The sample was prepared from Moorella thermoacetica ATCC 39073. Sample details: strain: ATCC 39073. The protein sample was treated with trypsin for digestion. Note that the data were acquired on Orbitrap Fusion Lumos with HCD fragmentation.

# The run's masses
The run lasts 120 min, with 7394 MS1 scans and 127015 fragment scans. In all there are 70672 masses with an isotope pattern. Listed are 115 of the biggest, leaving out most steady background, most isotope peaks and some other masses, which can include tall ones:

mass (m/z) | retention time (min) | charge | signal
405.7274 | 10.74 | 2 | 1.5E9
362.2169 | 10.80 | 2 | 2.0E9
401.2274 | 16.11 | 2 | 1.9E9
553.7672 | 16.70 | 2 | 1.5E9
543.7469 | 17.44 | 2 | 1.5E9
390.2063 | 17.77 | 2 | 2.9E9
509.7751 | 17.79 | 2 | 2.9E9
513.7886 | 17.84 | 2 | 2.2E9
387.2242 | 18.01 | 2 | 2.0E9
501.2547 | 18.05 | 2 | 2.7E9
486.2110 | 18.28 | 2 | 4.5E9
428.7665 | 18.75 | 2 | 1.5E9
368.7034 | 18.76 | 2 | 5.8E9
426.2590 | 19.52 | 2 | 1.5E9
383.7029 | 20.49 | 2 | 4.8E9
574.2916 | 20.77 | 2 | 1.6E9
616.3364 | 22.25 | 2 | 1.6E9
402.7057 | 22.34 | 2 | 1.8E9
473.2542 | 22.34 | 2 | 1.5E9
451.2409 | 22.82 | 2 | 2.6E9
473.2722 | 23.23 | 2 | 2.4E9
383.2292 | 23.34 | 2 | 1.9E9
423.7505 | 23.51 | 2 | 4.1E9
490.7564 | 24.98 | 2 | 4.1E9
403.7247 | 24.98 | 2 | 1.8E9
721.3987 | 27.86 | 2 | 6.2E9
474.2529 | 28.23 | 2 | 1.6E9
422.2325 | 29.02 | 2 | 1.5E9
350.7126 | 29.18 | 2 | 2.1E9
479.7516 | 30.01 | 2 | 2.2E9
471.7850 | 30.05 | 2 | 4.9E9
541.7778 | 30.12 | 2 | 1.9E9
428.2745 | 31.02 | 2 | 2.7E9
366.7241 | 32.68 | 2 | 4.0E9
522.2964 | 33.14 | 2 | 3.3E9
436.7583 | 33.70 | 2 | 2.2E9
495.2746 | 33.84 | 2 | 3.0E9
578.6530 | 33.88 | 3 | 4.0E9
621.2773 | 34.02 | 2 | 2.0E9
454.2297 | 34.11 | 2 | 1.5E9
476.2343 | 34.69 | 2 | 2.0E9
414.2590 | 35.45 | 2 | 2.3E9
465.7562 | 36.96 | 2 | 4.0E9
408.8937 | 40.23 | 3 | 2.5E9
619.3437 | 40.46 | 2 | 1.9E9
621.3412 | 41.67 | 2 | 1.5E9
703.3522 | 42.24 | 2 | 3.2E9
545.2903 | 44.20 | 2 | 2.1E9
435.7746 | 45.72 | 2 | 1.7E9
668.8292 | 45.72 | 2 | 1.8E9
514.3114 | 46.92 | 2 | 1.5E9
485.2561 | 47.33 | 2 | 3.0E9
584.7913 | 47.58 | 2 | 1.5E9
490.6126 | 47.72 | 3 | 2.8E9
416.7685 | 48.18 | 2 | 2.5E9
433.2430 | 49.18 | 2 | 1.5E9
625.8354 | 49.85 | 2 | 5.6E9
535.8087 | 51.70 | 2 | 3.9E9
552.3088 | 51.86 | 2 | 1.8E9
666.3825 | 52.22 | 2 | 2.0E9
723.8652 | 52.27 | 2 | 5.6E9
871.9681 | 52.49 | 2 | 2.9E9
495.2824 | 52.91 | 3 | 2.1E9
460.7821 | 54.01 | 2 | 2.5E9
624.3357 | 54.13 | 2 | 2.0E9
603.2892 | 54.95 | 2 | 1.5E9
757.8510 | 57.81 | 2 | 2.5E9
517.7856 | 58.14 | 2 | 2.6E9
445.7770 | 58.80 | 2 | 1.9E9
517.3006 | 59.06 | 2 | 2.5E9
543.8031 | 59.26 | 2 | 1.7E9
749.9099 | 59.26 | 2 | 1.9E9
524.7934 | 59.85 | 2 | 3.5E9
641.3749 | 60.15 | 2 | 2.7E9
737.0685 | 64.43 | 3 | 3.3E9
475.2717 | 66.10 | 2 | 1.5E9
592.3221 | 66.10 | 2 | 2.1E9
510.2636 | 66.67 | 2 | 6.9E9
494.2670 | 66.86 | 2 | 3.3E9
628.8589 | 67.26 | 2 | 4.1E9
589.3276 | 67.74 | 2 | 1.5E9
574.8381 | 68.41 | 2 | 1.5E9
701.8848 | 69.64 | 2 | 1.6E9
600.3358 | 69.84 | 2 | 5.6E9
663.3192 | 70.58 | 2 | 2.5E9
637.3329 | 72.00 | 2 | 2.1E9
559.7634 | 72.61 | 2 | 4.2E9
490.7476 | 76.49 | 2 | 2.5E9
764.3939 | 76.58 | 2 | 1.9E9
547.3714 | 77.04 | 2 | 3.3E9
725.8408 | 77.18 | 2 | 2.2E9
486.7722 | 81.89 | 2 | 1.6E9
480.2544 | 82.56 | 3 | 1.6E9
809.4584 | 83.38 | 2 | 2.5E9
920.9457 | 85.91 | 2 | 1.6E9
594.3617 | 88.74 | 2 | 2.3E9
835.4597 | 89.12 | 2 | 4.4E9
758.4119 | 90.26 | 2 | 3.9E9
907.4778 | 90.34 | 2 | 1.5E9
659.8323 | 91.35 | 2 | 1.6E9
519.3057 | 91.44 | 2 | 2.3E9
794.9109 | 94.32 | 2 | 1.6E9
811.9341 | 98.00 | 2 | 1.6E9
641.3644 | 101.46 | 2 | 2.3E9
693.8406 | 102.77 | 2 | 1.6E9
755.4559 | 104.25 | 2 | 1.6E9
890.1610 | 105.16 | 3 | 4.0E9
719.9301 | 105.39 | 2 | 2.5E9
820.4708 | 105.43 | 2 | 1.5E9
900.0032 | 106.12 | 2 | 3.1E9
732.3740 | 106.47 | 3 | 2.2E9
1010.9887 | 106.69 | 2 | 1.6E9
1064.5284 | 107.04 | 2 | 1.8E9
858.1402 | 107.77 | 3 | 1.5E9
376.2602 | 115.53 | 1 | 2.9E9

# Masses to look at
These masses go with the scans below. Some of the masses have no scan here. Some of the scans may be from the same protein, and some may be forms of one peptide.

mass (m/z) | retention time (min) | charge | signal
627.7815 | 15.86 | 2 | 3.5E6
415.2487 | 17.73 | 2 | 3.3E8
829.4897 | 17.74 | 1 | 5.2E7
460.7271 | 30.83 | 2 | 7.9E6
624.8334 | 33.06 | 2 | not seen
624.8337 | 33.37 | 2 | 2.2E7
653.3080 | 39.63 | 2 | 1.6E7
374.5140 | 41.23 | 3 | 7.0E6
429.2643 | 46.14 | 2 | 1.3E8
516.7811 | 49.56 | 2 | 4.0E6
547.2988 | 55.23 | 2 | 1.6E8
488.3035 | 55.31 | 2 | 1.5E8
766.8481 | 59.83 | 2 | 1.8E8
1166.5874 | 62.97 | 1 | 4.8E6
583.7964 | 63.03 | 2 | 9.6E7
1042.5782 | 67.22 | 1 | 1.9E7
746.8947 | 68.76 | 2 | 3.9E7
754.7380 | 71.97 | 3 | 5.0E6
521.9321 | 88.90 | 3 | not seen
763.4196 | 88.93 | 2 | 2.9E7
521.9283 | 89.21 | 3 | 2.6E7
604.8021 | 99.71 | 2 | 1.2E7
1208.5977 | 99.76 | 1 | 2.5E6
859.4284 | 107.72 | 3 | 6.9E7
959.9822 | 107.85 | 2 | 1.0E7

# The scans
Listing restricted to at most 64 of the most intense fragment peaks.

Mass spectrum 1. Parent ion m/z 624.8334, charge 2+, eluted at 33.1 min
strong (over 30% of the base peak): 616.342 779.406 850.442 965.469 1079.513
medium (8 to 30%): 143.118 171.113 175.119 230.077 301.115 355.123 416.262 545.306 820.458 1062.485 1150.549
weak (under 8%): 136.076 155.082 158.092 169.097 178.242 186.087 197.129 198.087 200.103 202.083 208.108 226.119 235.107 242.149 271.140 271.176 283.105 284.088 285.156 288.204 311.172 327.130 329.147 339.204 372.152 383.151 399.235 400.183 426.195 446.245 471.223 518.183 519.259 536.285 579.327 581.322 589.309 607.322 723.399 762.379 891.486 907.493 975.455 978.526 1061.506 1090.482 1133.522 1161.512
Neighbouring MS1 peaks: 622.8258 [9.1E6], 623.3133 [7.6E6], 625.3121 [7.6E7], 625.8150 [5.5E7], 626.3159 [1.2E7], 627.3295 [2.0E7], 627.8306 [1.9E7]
Annotation: [(723.399, "y7+"), (820.458, "y8+ +P"), (907.493, "y9+ +S"), (978.526, "y10+ +A"), (200.103, "b3+ +GAA"), (271.140, "b4+ +A"), (136.076, "imm. Y")]
Call: GAAAASPAAGLTYK
Certainty: 0.70
Other possibilities: something unlisted - 0.30

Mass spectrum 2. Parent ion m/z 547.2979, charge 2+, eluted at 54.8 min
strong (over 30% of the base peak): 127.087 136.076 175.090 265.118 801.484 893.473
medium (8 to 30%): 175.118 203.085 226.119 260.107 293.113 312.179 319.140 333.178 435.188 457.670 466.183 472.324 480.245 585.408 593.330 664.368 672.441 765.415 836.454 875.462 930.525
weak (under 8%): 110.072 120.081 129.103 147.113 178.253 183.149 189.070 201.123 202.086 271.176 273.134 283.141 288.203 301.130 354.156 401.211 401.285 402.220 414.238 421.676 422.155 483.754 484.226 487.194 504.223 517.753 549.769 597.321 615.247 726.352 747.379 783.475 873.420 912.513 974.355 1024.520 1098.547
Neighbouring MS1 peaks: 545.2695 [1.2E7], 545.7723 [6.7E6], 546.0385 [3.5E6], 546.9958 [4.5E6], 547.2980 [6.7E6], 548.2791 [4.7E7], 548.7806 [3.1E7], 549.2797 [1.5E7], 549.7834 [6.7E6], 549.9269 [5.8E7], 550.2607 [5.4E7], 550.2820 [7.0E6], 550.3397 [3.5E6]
Annotation: [(175.118, "y1+ +R"), (288.203, "y2+ +I"), (401.285, "y3+ +I"), (472.324, "y4+ +A"), (585.408, "y5+ +L"), (672.441, "y6+ +S"), (801.484, "y7+ +E"), (930.525, "y8+ +E"), (293.113, "b2+ +YE"), (422.155, "b3+ +E"), (271.176, "y2-NH3+"), (783.475, "y7-H2O+"), (912.513, "y8-H2O+"), (265.118, "a2+"), (136.076, "imm. Y")]
Call: YEESLAIIR
Certainty: 0.99
Apparently also in the isolation window: AMGATALFGEK (2+), giving y1+ 147.113, b2+ 203.085, b3+ 260.107, y3+ 333.178, y4+ 480.245, y5+ 593.330, y6+ 664.368, y7+ 765.415, y8+ 836.454, y9+ 893.473, y10+ 1024.520

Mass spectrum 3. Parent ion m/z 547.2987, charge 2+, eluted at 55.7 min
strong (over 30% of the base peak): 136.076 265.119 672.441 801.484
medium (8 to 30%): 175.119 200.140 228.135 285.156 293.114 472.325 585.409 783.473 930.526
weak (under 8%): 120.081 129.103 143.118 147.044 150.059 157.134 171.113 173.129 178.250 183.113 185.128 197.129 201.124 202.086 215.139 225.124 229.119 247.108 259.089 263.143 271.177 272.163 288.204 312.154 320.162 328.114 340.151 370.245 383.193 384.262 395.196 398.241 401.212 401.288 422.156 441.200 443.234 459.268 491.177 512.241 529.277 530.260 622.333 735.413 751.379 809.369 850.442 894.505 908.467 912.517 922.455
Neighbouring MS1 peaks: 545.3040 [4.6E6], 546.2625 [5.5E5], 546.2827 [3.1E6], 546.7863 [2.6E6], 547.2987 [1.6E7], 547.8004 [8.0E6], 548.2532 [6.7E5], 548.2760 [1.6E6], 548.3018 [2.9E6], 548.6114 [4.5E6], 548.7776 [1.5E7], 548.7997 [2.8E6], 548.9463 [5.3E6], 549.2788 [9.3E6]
Same precursor as scan 2. Shared peaks include that scan's y1+, y2+, y3+, y4+, y5+, y6+, y7+ and y8+.
Annotation: [(175.119, "y1+ +R"), (288.204, "y2+ +I"), (401.288, "y3+ +I"), (472.325, "y4+ +A"), (585.409, "y5+ +L"), (672.441, "y6+ +S"), (801.484, "y7+ +E"), (930.526, "y8+ +E"), (293.114, "b2+ +YE"), (422.156, "b3+ +E"), (271.177, "y2-NH3+"), (384.262, "y3-NH3+"), (783.473, "y7-H2O+"), (912.517, "y8-H2O+"), (491.177, "b4-H2O+"), (265.119, "a2+"), (157.134, "internal-LA-CO"), (173.129, "internal-SL-CO"), (183.113, "internal-SL-H2O"), (185.128, "internal-LA"), (201.124, "internal-SL"), (272.163, "internal-SLA"), (136.076, "imm. Y")]
Call: YEESLAIIR
Certainty: 0.99

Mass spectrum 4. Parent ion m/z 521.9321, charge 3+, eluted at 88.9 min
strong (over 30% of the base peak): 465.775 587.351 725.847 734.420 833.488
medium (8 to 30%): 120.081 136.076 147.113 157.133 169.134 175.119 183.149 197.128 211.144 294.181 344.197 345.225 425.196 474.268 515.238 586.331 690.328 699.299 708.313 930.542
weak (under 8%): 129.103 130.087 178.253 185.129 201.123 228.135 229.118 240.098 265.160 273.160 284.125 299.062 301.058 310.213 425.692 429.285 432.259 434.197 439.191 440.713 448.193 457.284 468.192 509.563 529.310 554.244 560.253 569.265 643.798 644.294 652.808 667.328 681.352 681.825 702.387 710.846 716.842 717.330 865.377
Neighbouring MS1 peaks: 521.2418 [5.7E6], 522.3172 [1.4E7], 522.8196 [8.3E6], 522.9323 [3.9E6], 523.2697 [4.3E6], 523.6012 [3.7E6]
Annotation: no assignments
Call: unidentified

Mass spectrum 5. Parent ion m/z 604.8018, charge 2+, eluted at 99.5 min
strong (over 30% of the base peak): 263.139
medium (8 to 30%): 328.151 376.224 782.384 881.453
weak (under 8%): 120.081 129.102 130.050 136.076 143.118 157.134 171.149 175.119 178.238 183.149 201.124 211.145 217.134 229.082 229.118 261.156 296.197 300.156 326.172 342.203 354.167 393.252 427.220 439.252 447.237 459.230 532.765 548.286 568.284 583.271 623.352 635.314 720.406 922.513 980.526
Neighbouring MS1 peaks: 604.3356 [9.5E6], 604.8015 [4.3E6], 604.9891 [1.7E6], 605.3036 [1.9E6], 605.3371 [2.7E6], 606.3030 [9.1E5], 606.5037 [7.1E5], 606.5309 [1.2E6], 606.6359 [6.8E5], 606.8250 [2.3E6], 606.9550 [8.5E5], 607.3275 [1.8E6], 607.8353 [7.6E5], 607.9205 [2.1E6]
Annotation: [(261.156, "y3+ +GGK"), (447.237, "y4+ +W"), (548.286, "y5+ +T"), (635.314, "y6+ +S"), (782.384, "y7+ +F"), (881.453, "y8+ +V"), (980.526, "y9+ +V"), (229.082, "b2+ +[+42.0106]-GE"), (328.151, "b3+ +V"), (427.220, "b4+ +V"), (129.102, "y1-H2O+"), (300.156, "a3+"), (120.081, "imm. F")]
Call: [+42.0106]-GEVVFSTWGGK
Certainty: 0.99

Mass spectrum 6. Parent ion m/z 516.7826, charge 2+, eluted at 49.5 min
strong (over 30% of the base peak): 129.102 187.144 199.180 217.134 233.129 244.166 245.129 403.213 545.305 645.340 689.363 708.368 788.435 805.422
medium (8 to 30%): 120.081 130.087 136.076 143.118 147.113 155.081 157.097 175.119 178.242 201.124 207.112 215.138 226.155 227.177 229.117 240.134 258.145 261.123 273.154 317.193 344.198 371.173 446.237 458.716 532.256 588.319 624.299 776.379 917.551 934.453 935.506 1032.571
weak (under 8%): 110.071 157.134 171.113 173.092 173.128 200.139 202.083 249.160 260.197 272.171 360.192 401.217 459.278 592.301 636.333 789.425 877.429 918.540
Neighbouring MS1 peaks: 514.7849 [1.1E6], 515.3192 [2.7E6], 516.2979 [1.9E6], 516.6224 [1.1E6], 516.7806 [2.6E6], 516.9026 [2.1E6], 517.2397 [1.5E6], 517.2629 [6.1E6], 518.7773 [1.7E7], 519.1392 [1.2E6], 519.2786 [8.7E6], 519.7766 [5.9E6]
Annotation: [(147.113, "y1+ +K"), (260.197, "y2+ +L"), (588.319, "y5+ +APC[+57.0215]"), (689.363, "y6+ +T"), (788.435, "y7+ +V"), (935.506, "y8+ +F"), (245.129, "b2+ +PF"), (344.198, "b3+ +V"), (129.102, "y1-H2O+"), (130.087, "y1-NH3+"), (217.134, "a2+"), (120.081, "imm. F")]
Call: PFVTAPC[+57.0215]LK
Certainty: 0.99

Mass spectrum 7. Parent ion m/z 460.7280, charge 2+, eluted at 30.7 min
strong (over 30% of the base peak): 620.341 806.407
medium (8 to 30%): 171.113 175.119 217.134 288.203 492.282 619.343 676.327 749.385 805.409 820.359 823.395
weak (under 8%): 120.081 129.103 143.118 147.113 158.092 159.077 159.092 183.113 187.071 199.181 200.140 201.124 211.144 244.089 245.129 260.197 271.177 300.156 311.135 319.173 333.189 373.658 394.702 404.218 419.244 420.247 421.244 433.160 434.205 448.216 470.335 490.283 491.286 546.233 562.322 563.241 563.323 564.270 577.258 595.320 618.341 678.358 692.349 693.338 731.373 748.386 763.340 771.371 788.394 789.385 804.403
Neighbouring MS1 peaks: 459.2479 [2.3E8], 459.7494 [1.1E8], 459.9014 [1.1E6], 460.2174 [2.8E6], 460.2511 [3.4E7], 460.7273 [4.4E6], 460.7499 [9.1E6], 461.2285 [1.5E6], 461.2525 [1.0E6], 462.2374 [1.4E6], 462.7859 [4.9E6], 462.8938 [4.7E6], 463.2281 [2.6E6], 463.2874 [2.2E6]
Annotation: [(175.119, "y1+ +R"), (319.173, "y3+ +SG"), (563.241, "y5+ +ED"), (676.327, "y6+ +L"), (823.395, "y7+ +F"), (245.129, "b2+ +PF"), (158.092, "y1-NH3+"), (217.134, "a2+"), (120.081, "imm. F")]
Call: PFLEDSGR
Certainty: 0.99

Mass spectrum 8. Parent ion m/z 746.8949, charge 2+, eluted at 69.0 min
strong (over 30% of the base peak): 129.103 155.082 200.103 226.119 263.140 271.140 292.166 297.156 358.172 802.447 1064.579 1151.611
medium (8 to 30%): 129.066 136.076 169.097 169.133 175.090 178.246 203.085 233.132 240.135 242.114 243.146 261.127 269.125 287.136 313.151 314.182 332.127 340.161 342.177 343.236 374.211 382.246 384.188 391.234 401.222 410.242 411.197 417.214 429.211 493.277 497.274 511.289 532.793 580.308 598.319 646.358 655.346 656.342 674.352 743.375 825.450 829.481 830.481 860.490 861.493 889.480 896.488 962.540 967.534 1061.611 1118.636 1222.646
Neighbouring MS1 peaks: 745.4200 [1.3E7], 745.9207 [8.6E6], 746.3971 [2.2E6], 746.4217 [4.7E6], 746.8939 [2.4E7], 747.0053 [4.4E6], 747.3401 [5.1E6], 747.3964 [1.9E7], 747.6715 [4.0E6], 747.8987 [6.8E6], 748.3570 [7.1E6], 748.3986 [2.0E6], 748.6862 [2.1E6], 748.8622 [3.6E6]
Annotation: [(263.140, "y2+ +PF"), (391.234, "y3+ +K"), (655.346, "y5+ +TY"), (825.450, "y7+ +GL"), (896.488, "y8+ +A"), (967.534, "y9+ +A"), (1064.579, "y10+ +P"), (532.793, "y10++"), (1151.611, "y11+ +S"), (1222.646, "y12+ +A"), (129.066, "b2+ +GA"), (200.103, "b3+ +A"), (271.140, "b4+ +A"), (342.177, "b5+ +A"), (429.211, "b6+ +S"), (374.211, "y3-NH3+"), (674.352, "y14-NH3++"), (411.197, "b6-H2O+"), (243.146, "a4+"), (314.182, "a5+"), (240.135, "internal-PAA"), (297.156, "internal-PAAG"), (410.242, "internal-PAAGL"), (511.289, "internal-PAAGLT"), (136.076, "imm. Y")]
Call: GAAAASPAAGLTYKPF
Certainty: 0.99

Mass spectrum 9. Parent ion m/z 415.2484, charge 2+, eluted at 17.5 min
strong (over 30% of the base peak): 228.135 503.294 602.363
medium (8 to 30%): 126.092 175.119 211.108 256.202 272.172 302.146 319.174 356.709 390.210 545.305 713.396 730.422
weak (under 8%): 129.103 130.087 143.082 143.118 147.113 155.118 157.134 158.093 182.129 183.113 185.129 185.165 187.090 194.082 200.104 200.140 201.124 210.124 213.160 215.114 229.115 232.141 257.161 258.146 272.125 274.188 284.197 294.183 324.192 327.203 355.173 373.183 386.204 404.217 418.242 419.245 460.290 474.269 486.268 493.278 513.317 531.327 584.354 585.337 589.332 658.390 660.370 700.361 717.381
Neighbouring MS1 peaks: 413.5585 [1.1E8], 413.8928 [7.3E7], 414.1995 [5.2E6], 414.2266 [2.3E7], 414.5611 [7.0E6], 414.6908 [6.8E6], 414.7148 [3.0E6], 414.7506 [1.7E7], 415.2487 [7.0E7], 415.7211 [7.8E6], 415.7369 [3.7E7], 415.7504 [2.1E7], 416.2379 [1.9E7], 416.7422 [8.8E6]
Annotation: [(175.119, "y1+ +R"), (232.141, "y2+ +G"), (319.174, "y3+ +S"), (390.210, "y4+ +A"), (503.294, "y5+ +L"), (602.363, "y6+ +V"), (730.422, "y7+ +Q"), (228.135, "b2+ +VQ"), (327.203, "b3+ +V"), (158.093, "y1-NH3+"), (215.114, "y2-NH3+"), (302.146, "y3-NH3+"), (373.183, "y4-NH3+"), (486.268, "y5-NH3+"), (584.354, "y6-H2O+"), (585.337, "y6-NH3+"), (713.396, "y7-NH3+"), (356.709, "y7-H2O++"), (210.124, "b2-H2O+"), (211.108, "b2-NH3+"), (200.140, "a2+"), (157.134, "internal-LA-CO"), (185.129, "internal-LA"), (185.165, "internal-VL-CO"), (213.160, "internal-VL"), (284.197, "internal-VLA")]
Call: VQVLASGR
Certainty: 0.99

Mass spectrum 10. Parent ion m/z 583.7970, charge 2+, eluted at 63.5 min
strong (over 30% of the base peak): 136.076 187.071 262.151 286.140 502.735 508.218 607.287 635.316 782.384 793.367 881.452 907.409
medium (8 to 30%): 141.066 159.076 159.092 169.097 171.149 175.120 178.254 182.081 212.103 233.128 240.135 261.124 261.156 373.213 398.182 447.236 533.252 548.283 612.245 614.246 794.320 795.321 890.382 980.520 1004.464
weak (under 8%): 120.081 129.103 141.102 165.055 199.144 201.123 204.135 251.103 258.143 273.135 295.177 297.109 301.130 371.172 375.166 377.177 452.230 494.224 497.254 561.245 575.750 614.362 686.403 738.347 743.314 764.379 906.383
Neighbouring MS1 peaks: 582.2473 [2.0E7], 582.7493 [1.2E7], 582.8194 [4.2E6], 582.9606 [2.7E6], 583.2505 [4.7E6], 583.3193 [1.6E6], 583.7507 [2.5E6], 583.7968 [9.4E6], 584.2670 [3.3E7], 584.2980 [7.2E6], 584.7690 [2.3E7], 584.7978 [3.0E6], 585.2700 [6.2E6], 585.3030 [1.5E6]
Against scan 5, this peptide measures about 42.01 Da lighter. Shared peaks include that scan's y3+, y4+, y5+, y6+, y7+, y8+ and y9+. Shifted by that mass: scan 5's b2+ to 187.071, b3+ to 286.140.
Annotation: [(204.135, "y2+ +GK"), (261.156, "y3+ +G"), (447.236, "y4+ +W"), (548.283, "y5+ +T"), (635.316, "y6+ +S"), (782.384, "y7+ +F"), (881.452, "y8+ +V"), (980.520, "y9+ +V"), (187.071, "b2+ +GE"), (286.140, "b3+ +V"), (129.103, "y1-H2O+"), (764.379, "y7-H2O+"), (159.076, "a2+"), (258.143, "a3+"), (301.130, "internal-WGG"), (120.081, "imm. F"), (159.092, "imm. W")]
Call: GEVVFSTWGGK
Certainty: 0.99
Apparently also in the isolation window: YPNWVMDSR (2+), giving y1+ 175.120, b2+ 261.124, y2+ 262.151, b3+ 375.166, y3+ 377.177, y4+ 508.218, b4+ 561.245, y5+ 607.287, y6+ 793.367, b7+ 906.383, y7+ 907.409, y8+ 1004.464

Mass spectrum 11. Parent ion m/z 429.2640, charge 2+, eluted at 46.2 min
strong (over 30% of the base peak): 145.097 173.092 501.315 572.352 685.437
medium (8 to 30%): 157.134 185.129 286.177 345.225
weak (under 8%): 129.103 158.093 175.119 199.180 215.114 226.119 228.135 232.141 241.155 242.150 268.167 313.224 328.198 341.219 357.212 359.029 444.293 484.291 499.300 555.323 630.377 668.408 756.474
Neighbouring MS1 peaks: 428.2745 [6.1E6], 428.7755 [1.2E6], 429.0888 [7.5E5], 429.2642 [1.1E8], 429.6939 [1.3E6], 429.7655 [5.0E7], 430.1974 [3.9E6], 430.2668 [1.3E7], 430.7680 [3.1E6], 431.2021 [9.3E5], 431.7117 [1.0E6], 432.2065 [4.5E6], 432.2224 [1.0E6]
Annotation: [(175.119, "y1+ +R"), (232.141, "y2+ +G"), (345.225, "y3+ +L"), (444.293, "y4+ +V"), (501.315, "y5+ +G"), (572.352, "y6+ +A"), (685.437, "y7+ +L"), (756.474, "y8+ +A"), (173.092, "b2+ +TA"), (286.177, "b3+ +L"), (357.212, "b4+ +A"), (158.093, "y1-NH3+"), (215.114, "y2-NH3+"), (328.198, "y3-NH3+"), (484.291, "y5-NH3+"), (555.323, "y6-NH3+"), (668.408, "y7-NH3+"), (268.167, "b3-H2O+"), (145.097, "a2+"), (157.134, "internal-AL-CO"), (185.129, "internal-AL"), (228.135, "internal-AGV"), (242.150, "internal-LAG"), (341.219, "internal-LAGV")]
Call: TALAGVLGR
Certainty: 0.99

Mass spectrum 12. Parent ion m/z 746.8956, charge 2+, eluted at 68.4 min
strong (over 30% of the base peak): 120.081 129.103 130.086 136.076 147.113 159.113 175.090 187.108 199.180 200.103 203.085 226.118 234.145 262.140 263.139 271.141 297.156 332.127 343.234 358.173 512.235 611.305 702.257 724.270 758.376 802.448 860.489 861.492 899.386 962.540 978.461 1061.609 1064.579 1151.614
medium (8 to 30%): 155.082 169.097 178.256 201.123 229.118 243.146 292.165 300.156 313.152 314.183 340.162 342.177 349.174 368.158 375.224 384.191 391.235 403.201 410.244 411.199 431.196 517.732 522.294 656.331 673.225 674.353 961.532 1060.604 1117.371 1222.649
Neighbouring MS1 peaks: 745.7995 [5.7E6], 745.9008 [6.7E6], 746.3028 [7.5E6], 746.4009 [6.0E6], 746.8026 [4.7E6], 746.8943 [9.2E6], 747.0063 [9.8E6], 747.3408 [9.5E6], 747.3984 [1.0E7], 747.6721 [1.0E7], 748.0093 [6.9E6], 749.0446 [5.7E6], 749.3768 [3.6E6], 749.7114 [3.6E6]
The same precursor as scan 8. The peaks in common include scan 8's b3+, b4+, b5+, y2+, y3+, y10+, y11+ and y12+.
Annotation: [(263.139, "y2+ +PF"), (391.235, "y3+ +K"), (1064.579, "y10+"), (1151.614, "y11+ +S"), (1222.649, "y12+ +A"), (200.103, "b3+ +GAA"), (271.141, "b4+ +A"), (342.177, "b5+ +A"), (674.353, "y14-NH3++"), (411.199, "b6-H2O+"), (243.146, "a4+"), (314.183, "a5+"), (297.156, "internal-PAAG"), (410.244, "internal-PAAGL"), (120.081, "imm. F"), (136.076, "imm. Y")]
Call: GAAAASPAAGLTYKPF
Certainty: 0.90

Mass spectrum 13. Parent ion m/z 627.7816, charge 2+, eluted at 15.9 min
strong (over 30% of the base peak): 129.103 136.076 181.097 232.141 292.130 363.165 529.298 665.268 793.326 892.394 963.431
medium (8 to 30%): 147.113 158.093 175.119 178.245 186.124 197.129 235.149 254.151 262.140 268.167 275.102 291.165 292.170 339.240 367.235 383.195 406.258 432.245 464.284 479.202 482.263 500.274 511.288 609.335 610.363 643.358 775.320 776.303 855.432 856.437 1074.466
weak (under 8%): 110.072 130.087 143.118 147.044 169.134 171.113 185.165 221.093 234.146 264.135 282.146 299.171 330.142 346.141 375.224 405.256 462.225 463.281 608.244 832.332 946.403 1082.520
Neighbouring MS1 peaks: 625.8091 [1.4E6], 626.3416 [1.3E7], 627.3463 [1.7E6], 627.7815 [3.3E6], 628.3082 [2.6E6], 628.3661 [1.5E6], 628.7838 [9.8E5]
Annotation: [(175.119, "y1+ +R"), (232.141, "y2+ +G"), (479.202, "y4+ +SC[+57.0215]"), (608.244, "y5+ +E"), (665.268, "y6+ +G"), (793.326, "y7+ +Q"), (892.394, "y8+ +V"), (963.431, "y9+ +A"), (292.130, "b2+ +YQ"), (363.165, "b3+ +A"), (158.093, "y1-NH3+"), (775.320, "y7-H2O+"), (776.303, "y7-NH3+"), (946.403, "y9-NH3+"), (1074.466, "y10-NH3+"), (275.102, "b2-NH3+"), (346.141, "b3-NH3+"), (264.135, "a2+"), (143.118, "internal-AV-CO"), (171.113, "internal-AV"), (299.171, "internal-QAV"), (136.076, "imm. Y")]
Call: YQAVQGESC[+57.0215]GR
Certainty: 0.99

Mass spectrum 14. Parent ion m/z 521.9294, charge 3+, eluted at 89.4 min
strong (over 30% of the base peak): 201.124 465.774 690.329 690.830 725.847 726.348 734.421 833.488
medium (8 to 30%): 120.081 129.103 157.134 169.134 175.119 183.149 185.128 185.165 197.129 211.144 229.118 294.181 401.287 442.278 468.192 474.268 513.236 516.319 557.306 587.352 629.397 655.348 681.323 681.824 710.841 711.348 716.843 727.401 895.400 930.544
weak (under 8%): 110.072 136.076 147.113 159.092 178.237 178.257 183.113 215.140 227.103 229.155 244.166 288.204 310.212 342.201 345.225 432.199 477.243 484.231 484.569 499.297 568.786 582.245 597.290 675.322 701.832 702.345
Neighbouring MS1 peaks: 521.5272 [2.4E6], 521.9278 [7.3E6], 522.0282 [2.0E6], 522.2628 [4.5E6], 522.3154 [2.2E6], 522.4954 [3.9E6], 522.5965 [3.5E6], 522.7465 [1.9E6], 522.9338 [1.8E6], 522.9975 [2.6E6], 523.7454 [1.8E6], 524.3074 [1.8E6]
Annotation: [(175.119, "y1+ +R"), (288.204, "y2+ +L"), (401.287, "y3+ +L"), (516.319, "y4+ +D"), (629.397, "y5+ +L"), (568.786, "y10++"), (690.329, "y13++ +GGE"), (725.847, "y14++ +A"), (484.231, "y14+++"), (185.128, "b2+ +IA"), (681.323, "y13-H2O++"), (716.843, "y14-H2O++"), (157.134, "a2+"), (342.201, "internal-LDL"), (484.569, "y14+++ isotope"), (681.824, "y13-H2O++ isotope"), (690.830, "y13++ isotope"), (726.348, "y14++ isotope")]
Call: IAGGEGLPSDLDLLR plus a calcium ion in place of two protons (+37.947 Da), site not determined
Certainty: 0.90

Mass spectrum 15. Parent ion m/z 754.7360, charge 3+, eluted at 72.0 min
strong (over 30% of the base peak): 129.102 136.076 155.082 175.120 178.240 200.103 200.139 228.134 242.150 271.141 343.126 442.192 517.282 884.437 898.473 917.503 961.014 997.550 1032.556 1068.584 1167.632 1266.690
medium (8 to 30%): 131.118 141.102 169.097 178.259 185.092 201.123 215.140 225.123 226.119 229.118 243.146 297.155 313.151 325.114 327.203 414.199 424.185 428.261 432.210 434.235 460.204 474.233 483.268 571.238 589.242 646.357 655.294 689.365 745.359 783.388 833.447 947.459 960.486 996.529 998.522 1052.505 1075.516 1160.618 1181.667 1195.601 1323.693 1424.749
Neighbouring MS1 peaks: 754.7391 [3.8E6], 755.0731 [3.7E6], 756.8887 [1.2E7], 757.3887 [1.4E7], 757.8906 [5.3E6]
Against scan 12, this peptide measures about 769.41 Da heavier. Recurring here: scan 12's b3+ and b4+. Moved by the same mass: that scan's y2+ to 1032.556 (y9+ here).
Annotation: [(517.282, "y4+"), (689.365, "y6+ +TA"), (1032.556, "y9+ +PFV"), (1323.693, "y11+ +YK"), (1424.749, "y12+ +T"), (833.447, "y15++ +AGL"), (917.503, "y17++ +PA"), (961.014, "y18++ +S"), (996.529, "y19++ +A"), (200.103, "b3+ +GAA"), (271.141, "b4+ +A"), (129.102, "y1-H2O+"), (243.146, "a4+"), (297.155, "internal-PAAG"), (136.076, "imm. Y")]
Call: GAAAASPAAGLTYKPFVTAPC[+57.0215]LK
Certainty: 0.90
Apparently also in the isolation window: LQVGLITTGSEVYK (2+), giving b2+ 242.150, y7+ 783.388, y8+ 884.437, y11+ 1167.632, y12+ 1266.690

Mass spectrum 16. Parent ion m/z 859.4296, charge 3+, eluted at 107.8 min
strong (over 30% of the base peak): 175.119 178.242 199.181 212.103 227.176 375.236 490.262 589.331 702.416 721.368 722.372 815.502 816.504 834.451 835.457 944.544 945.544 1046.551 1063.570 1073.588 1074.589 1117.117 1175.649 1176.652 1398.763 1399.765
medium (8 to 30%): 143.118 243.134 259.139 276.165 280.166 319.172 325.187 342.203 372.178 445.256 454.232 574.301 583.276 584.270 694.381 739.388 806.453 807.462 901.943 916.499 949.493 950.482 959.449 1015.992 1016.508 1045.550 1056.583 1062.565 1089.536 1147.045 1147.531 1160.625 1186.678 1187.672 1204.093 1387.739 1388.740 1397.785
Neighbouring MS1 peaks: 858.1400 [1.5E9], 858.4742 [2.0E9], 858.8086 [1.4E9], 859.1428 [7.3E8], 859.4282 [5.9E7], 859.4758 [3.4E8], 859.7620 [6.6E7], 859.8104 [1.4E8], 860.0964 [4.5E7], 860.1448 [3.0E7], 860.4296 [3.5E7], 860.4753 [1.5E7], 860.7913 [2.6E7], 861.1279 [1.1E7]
Annotation: [(175.119, "y1+ +R"), (319.172, "y3+ +SG"), (901.943, "y15++"), (959.449, "y16++ +D"), (1015.992, "y17++ +L"), (1089.536, "y18++ +F"), (1147.045, "y19++ +D"), (143.118, "a2+")]
Call: AVLDFLDYYSEALRPFLEDSGR
Certainty: 0.90
Apparently also in the isolation window: LLDPPLHEFLPNIEELLVDVTR (3+), giving b2+ 227.176, y2+ 276.165, b3+ 342.203, y3+ 375.236, y4+ 490.262, y5+ 589.331, y6+ 702.416, y7+ 815.502, y8+ 944.544, b9+ 1062.565, y9+ 1073.588, b10+ 1175.649, y10+ 1186.678

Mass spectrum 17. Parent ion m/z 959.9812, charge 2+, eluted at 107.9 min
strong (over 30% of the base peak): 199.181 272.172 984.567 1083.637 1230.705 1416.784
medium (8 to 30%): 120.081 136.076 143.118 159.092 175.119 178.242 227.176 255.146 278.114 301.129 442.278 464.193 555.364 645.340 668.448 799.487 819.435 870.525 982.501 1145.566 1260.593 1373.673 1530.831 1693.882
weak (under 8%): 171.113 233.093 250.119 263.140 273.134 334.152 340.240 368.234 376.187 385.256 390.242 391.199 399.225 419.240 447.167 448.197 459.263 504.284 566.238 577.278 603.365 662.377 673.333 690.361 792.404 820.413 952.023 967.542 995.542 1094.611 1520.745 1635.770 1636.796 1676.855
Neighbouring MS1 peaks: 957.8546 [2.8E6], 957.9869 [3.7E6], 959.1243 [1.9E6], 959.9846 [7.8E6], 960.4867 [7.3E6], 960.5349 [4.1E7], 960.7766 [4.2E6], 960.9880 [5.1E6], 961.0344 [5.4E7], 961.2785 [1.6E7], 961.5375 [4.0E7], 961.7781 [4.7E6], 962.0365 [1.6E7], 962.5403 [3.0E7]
Annotation: [(263.140, "y2+ +PF"), (419.240, "y3+ +R"), (603.365, "y5+ +AL"), (819.435, "y7+ +SE"), (982.501, "y8+ +Y"), (1145.566, "y9+ +Y"), (1260.593, "y10+ +D"), (1373.673, "y11+ +L"), (1520.745, "y12+ +F"), (1635.770, "y13+ +D"), (171.113, "b2+ +AV"), (399.225, "b4+ +LD"), (820.413, "b14-NH3++"), (143.118, "a2+"), (120.081, "imm. F"), (136.076, "imm. Y")]
Call: AVLDFLDYYSEALRPF
Certainty: 0.99

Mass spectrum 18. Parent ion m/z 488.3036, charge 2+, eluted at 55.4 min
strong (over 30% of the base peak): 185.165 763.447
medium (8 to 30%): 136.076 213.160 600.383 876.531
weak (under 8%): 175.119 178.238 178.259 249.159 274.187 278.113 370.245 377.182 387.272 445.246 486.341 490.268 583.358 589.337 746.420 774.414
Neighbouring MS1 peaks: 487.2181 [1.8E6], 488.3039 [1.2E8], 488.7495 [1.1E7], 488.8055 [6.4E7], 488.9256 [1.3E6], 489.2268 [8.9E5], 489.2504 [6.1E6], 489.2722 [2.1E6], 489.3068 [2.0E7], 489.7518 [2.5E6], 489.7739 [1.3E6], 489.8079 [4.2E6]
Annotation: [(175.119, "y1+ +R"), (274.187, "y2+ +V"), (387.272, "y3+ +L"), (486.341, "y4+ +V"), (600.383, "y5+ +N"), (763.447, "y6+ +Y"), (876.531, "y7+ +I"), (213.160, "b2+ +VI"), (490.268, "b4+ +YN"), (589.337, "b5+ +V"), (370.245, "y3-NH3+"), (583.358, "y5-NH3+"), (746.420, "y6-NH3+"), (185.165, "a2+"), (278.113, "internal-YN"), (377.182, "internal-YNV"), (136.076, "imm. Y")]
Call: VIYNVLVR
Certainty: 0.99

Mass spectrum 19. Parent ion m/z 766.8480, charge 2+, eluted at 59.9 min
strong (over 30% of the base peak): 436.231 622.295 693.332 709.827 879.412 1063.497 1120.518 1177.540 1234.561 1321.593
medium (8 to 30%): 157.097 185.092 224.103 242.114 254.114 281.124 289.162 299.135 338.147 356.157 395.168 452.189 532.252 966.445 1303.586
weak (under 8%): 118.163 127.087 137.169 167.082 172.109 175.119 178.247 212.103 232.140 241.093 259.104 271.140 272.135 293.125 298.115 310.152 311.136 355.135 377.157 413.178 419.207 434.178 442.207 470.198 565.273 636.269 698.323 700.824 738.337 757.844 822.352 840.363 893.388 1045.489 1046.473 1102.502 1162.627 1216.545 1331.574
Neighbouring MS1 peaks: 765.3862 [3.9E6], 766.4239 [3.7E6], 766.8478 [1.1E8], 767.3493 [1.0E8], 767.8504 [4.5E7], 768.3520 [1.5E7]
Annotation: [(175.119, "y1+ +R"), (232.140, "y2+ +G"), (289.162, "y3+ +G"), (436.231, "y4+ +F"), (565.273, "y5+ +E"), (622.295, "y6+ +G"), (693.332, "y7+ +A"), (879.412, "y8+ +W"), (966.445, "y9+ +S"), (1063.497, "y10+ +P"), (532.252, "y10++"), (1120.518, "y11+ +G"), (1177.540, "y12+ +G"), (1234.561, "y13+ +G"), (1321.593, "y14+ +S"), (709.827, "y15++ +P"), (738.337, "y16++ +G"), (212.103, "b3+ +GGP"), (299.135, "b4+ +S"), (356.157, "b5+ +G"), (413.178, "b6+ +G"), (470.198, "b7+ +G"), (840.363, "b10+ +PSW"), (272.135, "y3-NH3+"), (419.207, "y4-NH3+"), (1045.489, "y10-H2O+"), (1046.473, "y10-NH3+"), (1102.502, "y11-H2O+"), (1216.545, "y13-H2O+"), (1303.586, "y14-H2O+"), (700.824, "y15-H2O++"), (281.124, "b4-H2O+"), (338.147, "b5-H2O+"), (395.168, "b6-H2O+"), (452.189, "b7-H2O+"), (636.269, "b9-H2O+"), (822.352, "b10-H2O+"), (893.388, "b11-H2O+"), (271.140, "a4+"), (442.207, "a7+"), (757.844, "precursor-H2O++"), (157.097, "internal-PS-CO"), (167.082, "internal-PS-H2O"), (185.092, "internal-PS"), (224.103, "internal-GPS-H2O"), (242.114, "internal-GPS"), (259.104, "internal-SGGG")]
Call: GGPSGGGPSWAGEFGGR
Certainty: 0.99

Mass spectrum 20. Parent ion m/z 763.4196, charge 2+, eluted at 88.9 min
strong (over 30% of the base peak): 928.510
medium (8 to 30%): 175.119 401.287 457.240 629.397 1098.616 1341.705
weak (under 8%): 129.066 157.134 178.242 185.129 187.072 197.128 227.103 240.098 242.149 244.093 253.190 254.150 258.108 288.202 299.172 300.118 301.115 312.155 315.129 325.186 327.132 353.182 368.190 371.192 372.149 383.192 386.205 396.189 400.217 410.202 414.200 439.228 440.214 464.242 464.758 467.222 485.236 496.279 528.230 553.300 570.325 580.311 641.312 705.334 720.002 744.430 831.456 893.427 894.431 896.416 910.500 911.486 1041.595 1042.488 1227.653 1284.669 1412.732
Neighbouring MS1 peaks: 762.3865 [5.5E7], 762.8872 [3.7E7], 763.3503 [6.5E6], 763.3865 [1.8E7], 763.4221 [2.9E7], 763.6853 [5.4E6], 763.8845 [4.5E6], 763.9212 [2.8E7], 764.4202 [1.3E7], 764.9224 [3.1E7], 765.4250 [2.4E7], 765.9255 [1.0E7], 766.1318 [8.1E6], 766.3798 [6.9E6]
Relative to scan 14, this peptide measures about 37.94 Da lighter. Shared peaks include scan 14's b2+, y1+, y2+, y3+ and y5+.
Annotation: [(175.119, "y1+ +R"), (288.202, "y2+ +L"), (401.287, "y3+ +L"), (629.397, "y5+ +LD"), (744.430, "y6+ +D"), (831.456, "y7+ +S"), (928.510, "y8+ +P"), (464.758, "y8++"), (1041.595, "y9+ +L"), (1098.616, "y10+ +G"), (1227.653, "y11+ +E"), (1284.669, "y12+ +G"), (1341.705, "y13+ +G"), (1412.732, "y14+ +A"), (185.129, "b2+ +IA"), (242.149, "b3+ +G"), (299.172, "b4+ +G"), (485.236, "b6+ +EG"), (910.500, "y8-H2O+"), (911.486, "y8-NH3+"), (410.202, "b5-H2O+"), (467.222, "b6-H2O+"), (580.311, "b7-H2O+"), (157.134, "a2+"), (457.240, "a6+"), (129.066, "internal-AG"), (187.072, "internal-GE"), (244.093, "internal-GGE"), (300.118, "internal-PSD"), (301.115, "internal-GGEG"), (315.129, "internal-AGGE"), (528.230, "internal-PSDLD"), (641.312, "internal-PSDLDL")]
Call: IAGGEGLPSDLDLLR
Certainty: 0.90

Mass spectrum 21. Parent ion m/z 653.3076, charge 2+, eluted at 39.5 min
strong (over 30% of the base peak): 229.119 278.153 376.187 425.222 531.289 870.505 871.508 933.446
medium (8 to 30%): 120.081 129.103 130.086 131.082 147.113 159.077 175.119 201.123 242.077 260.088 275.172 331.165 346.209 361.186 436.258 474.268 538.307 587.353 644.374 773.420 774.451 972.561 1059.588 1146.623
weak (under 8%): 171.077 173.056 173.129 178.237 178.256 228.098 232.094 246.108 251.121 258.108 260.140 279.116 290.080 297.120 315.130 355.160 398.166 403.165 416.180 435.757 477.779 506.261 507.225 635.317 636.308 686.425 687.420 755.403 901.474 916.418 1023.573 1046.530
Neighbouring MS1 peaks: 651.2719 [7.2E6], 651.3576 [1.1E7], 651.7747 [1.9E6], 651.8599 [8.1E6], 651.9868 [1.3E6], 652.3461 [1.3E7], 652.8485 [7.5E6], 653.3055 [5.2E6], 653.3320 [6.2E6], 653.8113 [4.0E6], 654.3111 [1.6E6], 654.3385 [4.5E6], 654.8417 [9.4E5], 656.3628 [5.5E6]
Annotation: [(147.113, "y1+ +K"), (275.172, "y3+ +GA"), (346.209, "y4+ +A"), (474.268, "y5+ +Q"), (531.289, "y6+ +G"), (644.374, "y7+ +L"), (773.420, "y8+ +E"), (933.446, "y9+ +C[+57.0215]"), (1046.530, "y10+ +L"), (173.056, "b2+ +DG"), (260.088, "b3+ +S"), (129.103, "y1-H2O+"), (130.086, "y1-NH3+"), (201.123, "y2-NH3+"), (755.403, "y8-H2O+"), (916.418, "y9-NH3+"), (242.077, "b3-H2O+"), (355.160, "b4-H2O+"), (232.094, "a3+"), (403.165, "internal-LC[+57.0215]E")]
Call: DGSLC[+57.0215]ELGQAGAK
Certainty: 0.99

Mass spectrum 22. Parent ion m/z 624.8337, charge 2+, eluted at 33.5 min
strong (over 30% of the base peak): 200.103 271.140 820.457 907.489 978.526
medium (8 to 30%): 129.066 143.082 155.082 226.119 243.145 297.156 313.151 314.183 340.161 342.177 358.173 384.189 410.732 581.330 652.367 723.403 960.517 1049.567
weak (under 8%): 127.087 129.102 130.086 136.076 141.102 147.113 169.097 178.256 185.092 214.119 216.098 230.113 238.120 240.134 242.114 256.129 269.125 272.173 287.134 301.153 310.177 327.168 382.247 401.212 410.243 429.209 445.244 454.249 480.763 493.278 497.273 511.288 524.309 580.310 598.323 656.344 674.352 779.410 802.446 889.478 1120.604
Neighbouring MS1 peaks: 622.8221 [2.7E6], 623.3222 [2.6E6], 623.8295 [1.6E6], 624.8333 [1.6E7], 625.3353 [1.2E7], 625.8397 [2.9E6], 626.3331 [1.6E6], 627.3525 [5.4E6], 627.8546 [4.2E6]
Compared with scan 8, this peptide measures about 244.12 Da lighter. Recurring here: scan 8's b2+, b3+, b4+, b5+ and b6+. Moved by the same mass: scan 8's y3+ to 147.113 (y1+ here), y7+ to 581.330 (y5+ here), y8+ to 652.367 (y6+ here), y9+ to 723.403 (y7+ here), y10+ to 820.457 (y8+ here).
Annotation: [(147.113, "y1+ +K"), (310.177, "y2+ +Y"), (524.309, "y4+ +LT"), (581.330, "y5+ +G"), (652.367, "y6+ +A"), (723.403, "y7+ +A"), (820.457, "y8+ +P"), (410.732, "y8++"), (907.489, "y9+ +S"), (454.249, "y9++"), (978.526, "y10+ +A"), (1049.567, "y11+ +A"), (1120.604, "y12+ +A"), (129.066, "b2+ +GA"), (200.103, "b3+ +A"), (271.140, "b4+ +A"), (342.177, "b5+ +A"), (429.209, "b6+ +S"), (129.102, "y1-H2O+"), (130.086, "y1-NH3+"), (802.446, "y8-H2O+"), (889.478, "y9-H2O+"), (445.244, "y9-H2O++"), (960.517, "y10-H2O+"), (480.763, "y10-H2O++"), (243.145, "a4+"), (314.183, "a5+"), (401.212, "a6+"), (141.102, "internal-PA-CO"), (143.082, "internal-AA"), (169.097, "internal-PA"), (185.092, "internal-SP"), (214.119, "internal-AAA"), (230.113, "internal-AAS"), (238.120, "internal-ASP-H2O"), (240.134, "internal-PAA"), (256.129, "internal-ASP"), (297.156, "internal-PAAG"), (301.153, "internal-AAAS"), (327.168, "internal-AASP"), (410.243, "internal-PAAGL"), (511.288, "internal-PAAGLT"), (136.076, "imm. Y")]
Call: GAAAASPAAGLTYK
Certainty: 0.99

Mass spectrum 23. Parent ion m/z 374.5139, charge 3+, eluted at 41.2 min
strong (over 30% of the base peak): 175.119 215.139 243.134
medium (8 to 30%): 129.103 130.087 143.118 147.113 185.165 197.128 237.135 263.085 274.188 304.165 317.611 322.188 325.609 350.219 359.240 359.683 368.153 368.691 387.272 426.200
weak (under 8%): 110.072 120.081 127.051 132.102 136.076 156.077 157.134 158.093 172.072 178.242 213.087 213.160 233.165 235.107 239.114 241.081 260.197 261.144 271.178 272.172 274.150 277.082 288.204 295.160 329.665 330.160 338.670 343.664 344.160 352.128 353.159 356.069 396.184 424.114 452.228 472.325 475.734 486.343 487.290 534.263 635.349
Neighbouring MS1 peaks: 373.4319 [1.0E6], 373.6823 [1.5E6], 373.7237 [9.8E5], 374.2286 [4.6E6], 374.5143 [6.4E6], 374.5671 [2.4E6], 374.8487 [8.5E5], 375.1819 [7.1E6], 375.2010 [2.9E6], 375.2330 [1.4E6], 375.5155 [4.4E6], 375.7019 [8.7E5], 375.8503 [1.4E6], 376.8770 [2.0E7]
Annotation: [(175.119, "y1+ +R"), (288.204, "y2+ +I"), (359.240, "y3+ +A"), (472.325, "y4+ +L"), (368.691, "y6++ +E[+37.9469]P"), (426.200, "y7++ +D"), (475.734, "y8++ +V"), (172.072, "b2+ +GN"), (158.093, "y1-NH3+"), (271.178, "y2-NH3+"), (359.683, "y6-H2O++"), (368.153, "b4-H2O+")]
Call: GNVDEPLAIR with a calcium ion in place of two protons (+37.947 Da); the site is not settled
Certainty: 0.90

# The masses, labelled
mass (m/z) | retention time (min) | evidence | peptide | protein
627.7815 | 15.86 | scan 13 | YQAVQGESC[+57.0215]GR | fdhB
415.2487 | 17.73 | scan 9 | VQVLASGR | fdhB
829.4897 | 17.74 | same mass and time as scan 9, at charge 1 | VQVLASGR | fdhB
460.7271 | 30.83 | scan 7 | PFLEDSGR | fdhB
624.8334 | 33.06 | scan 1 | GAAAASPAAGLTYK (uncertain) | fdhB, if the peptide is right
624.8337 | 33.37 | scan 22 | GAAAASPAAGLTYK | fdhB
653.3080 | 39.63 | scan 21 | DGSLC[+57.0215]ELGQAGAK | fdhB
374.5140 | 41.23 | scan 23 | GNVDEPLAIR with a calcium ion in place of two protons (+37.947 Da) (unlocalised) | fdhB
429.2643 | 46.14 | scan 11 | TALAGVLGR | fdhB
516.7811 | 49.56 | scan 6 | PFVTAPC[+57.0215]LK | fdhB
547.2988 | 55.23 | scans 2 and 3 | YEESLAIIR | fdhB
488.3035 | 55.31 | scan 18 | VIYNVLVR | fdhB
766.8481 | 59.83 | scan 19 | GGPSGGGPSWAGEFGGR | fdhB
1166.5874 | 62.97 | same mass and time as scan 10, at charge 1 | GEVVFSTWGGK | fdhB
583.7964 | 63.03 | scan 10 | GEVVFSTWGGK | fdhB
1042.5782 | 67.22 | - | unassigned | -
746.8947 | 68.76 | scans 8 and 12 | GAAAASPAAGLTYKPF | fdhB
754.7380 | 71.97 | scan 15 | GAAAASPAAGLTYKPFVTAPC[+57.0215]LK | fdhB
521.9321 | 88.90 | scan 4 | unassigned | -
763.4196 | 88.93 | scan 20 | IAGGEGLPSDLDLLR | fdhB
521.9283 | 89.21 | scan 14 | IAGGEGLPSDLDLLR and a calcium ion in place of two protons (+37.947 Da), position not fixed by the fragments | fdhB
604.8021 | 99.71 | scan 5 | [+42.0106]-GEVVFSTWGGK | fdhB
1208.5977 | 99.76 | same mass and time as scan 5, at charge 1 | [+42.0106]-GEVVFSTWGGK | fdhB
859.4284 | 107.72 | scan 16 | AVLDFLDYYSEALRPFLEDSGR | fdhB
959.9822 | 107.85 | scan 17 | AVLDFLDYYSEALRPF | fdhB

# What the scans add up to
- Scans 2, 3, 5, 6, 7, 8, 9, 10, 11, 12, 13, 14, 15, 16, 17, 18, 19, 20, 21, 22 and 23: 17 peptides of NADP(+)-dependent formate dehydrogenase subunit beta (fdhB, P77907). These scans cover residues 2-12, 18-34, 62-72, 82-104, 112-146, 160-167, 177-199, 219-227, 230-238 and 251-260 of its 707 residues. Scan 1 may belong here too.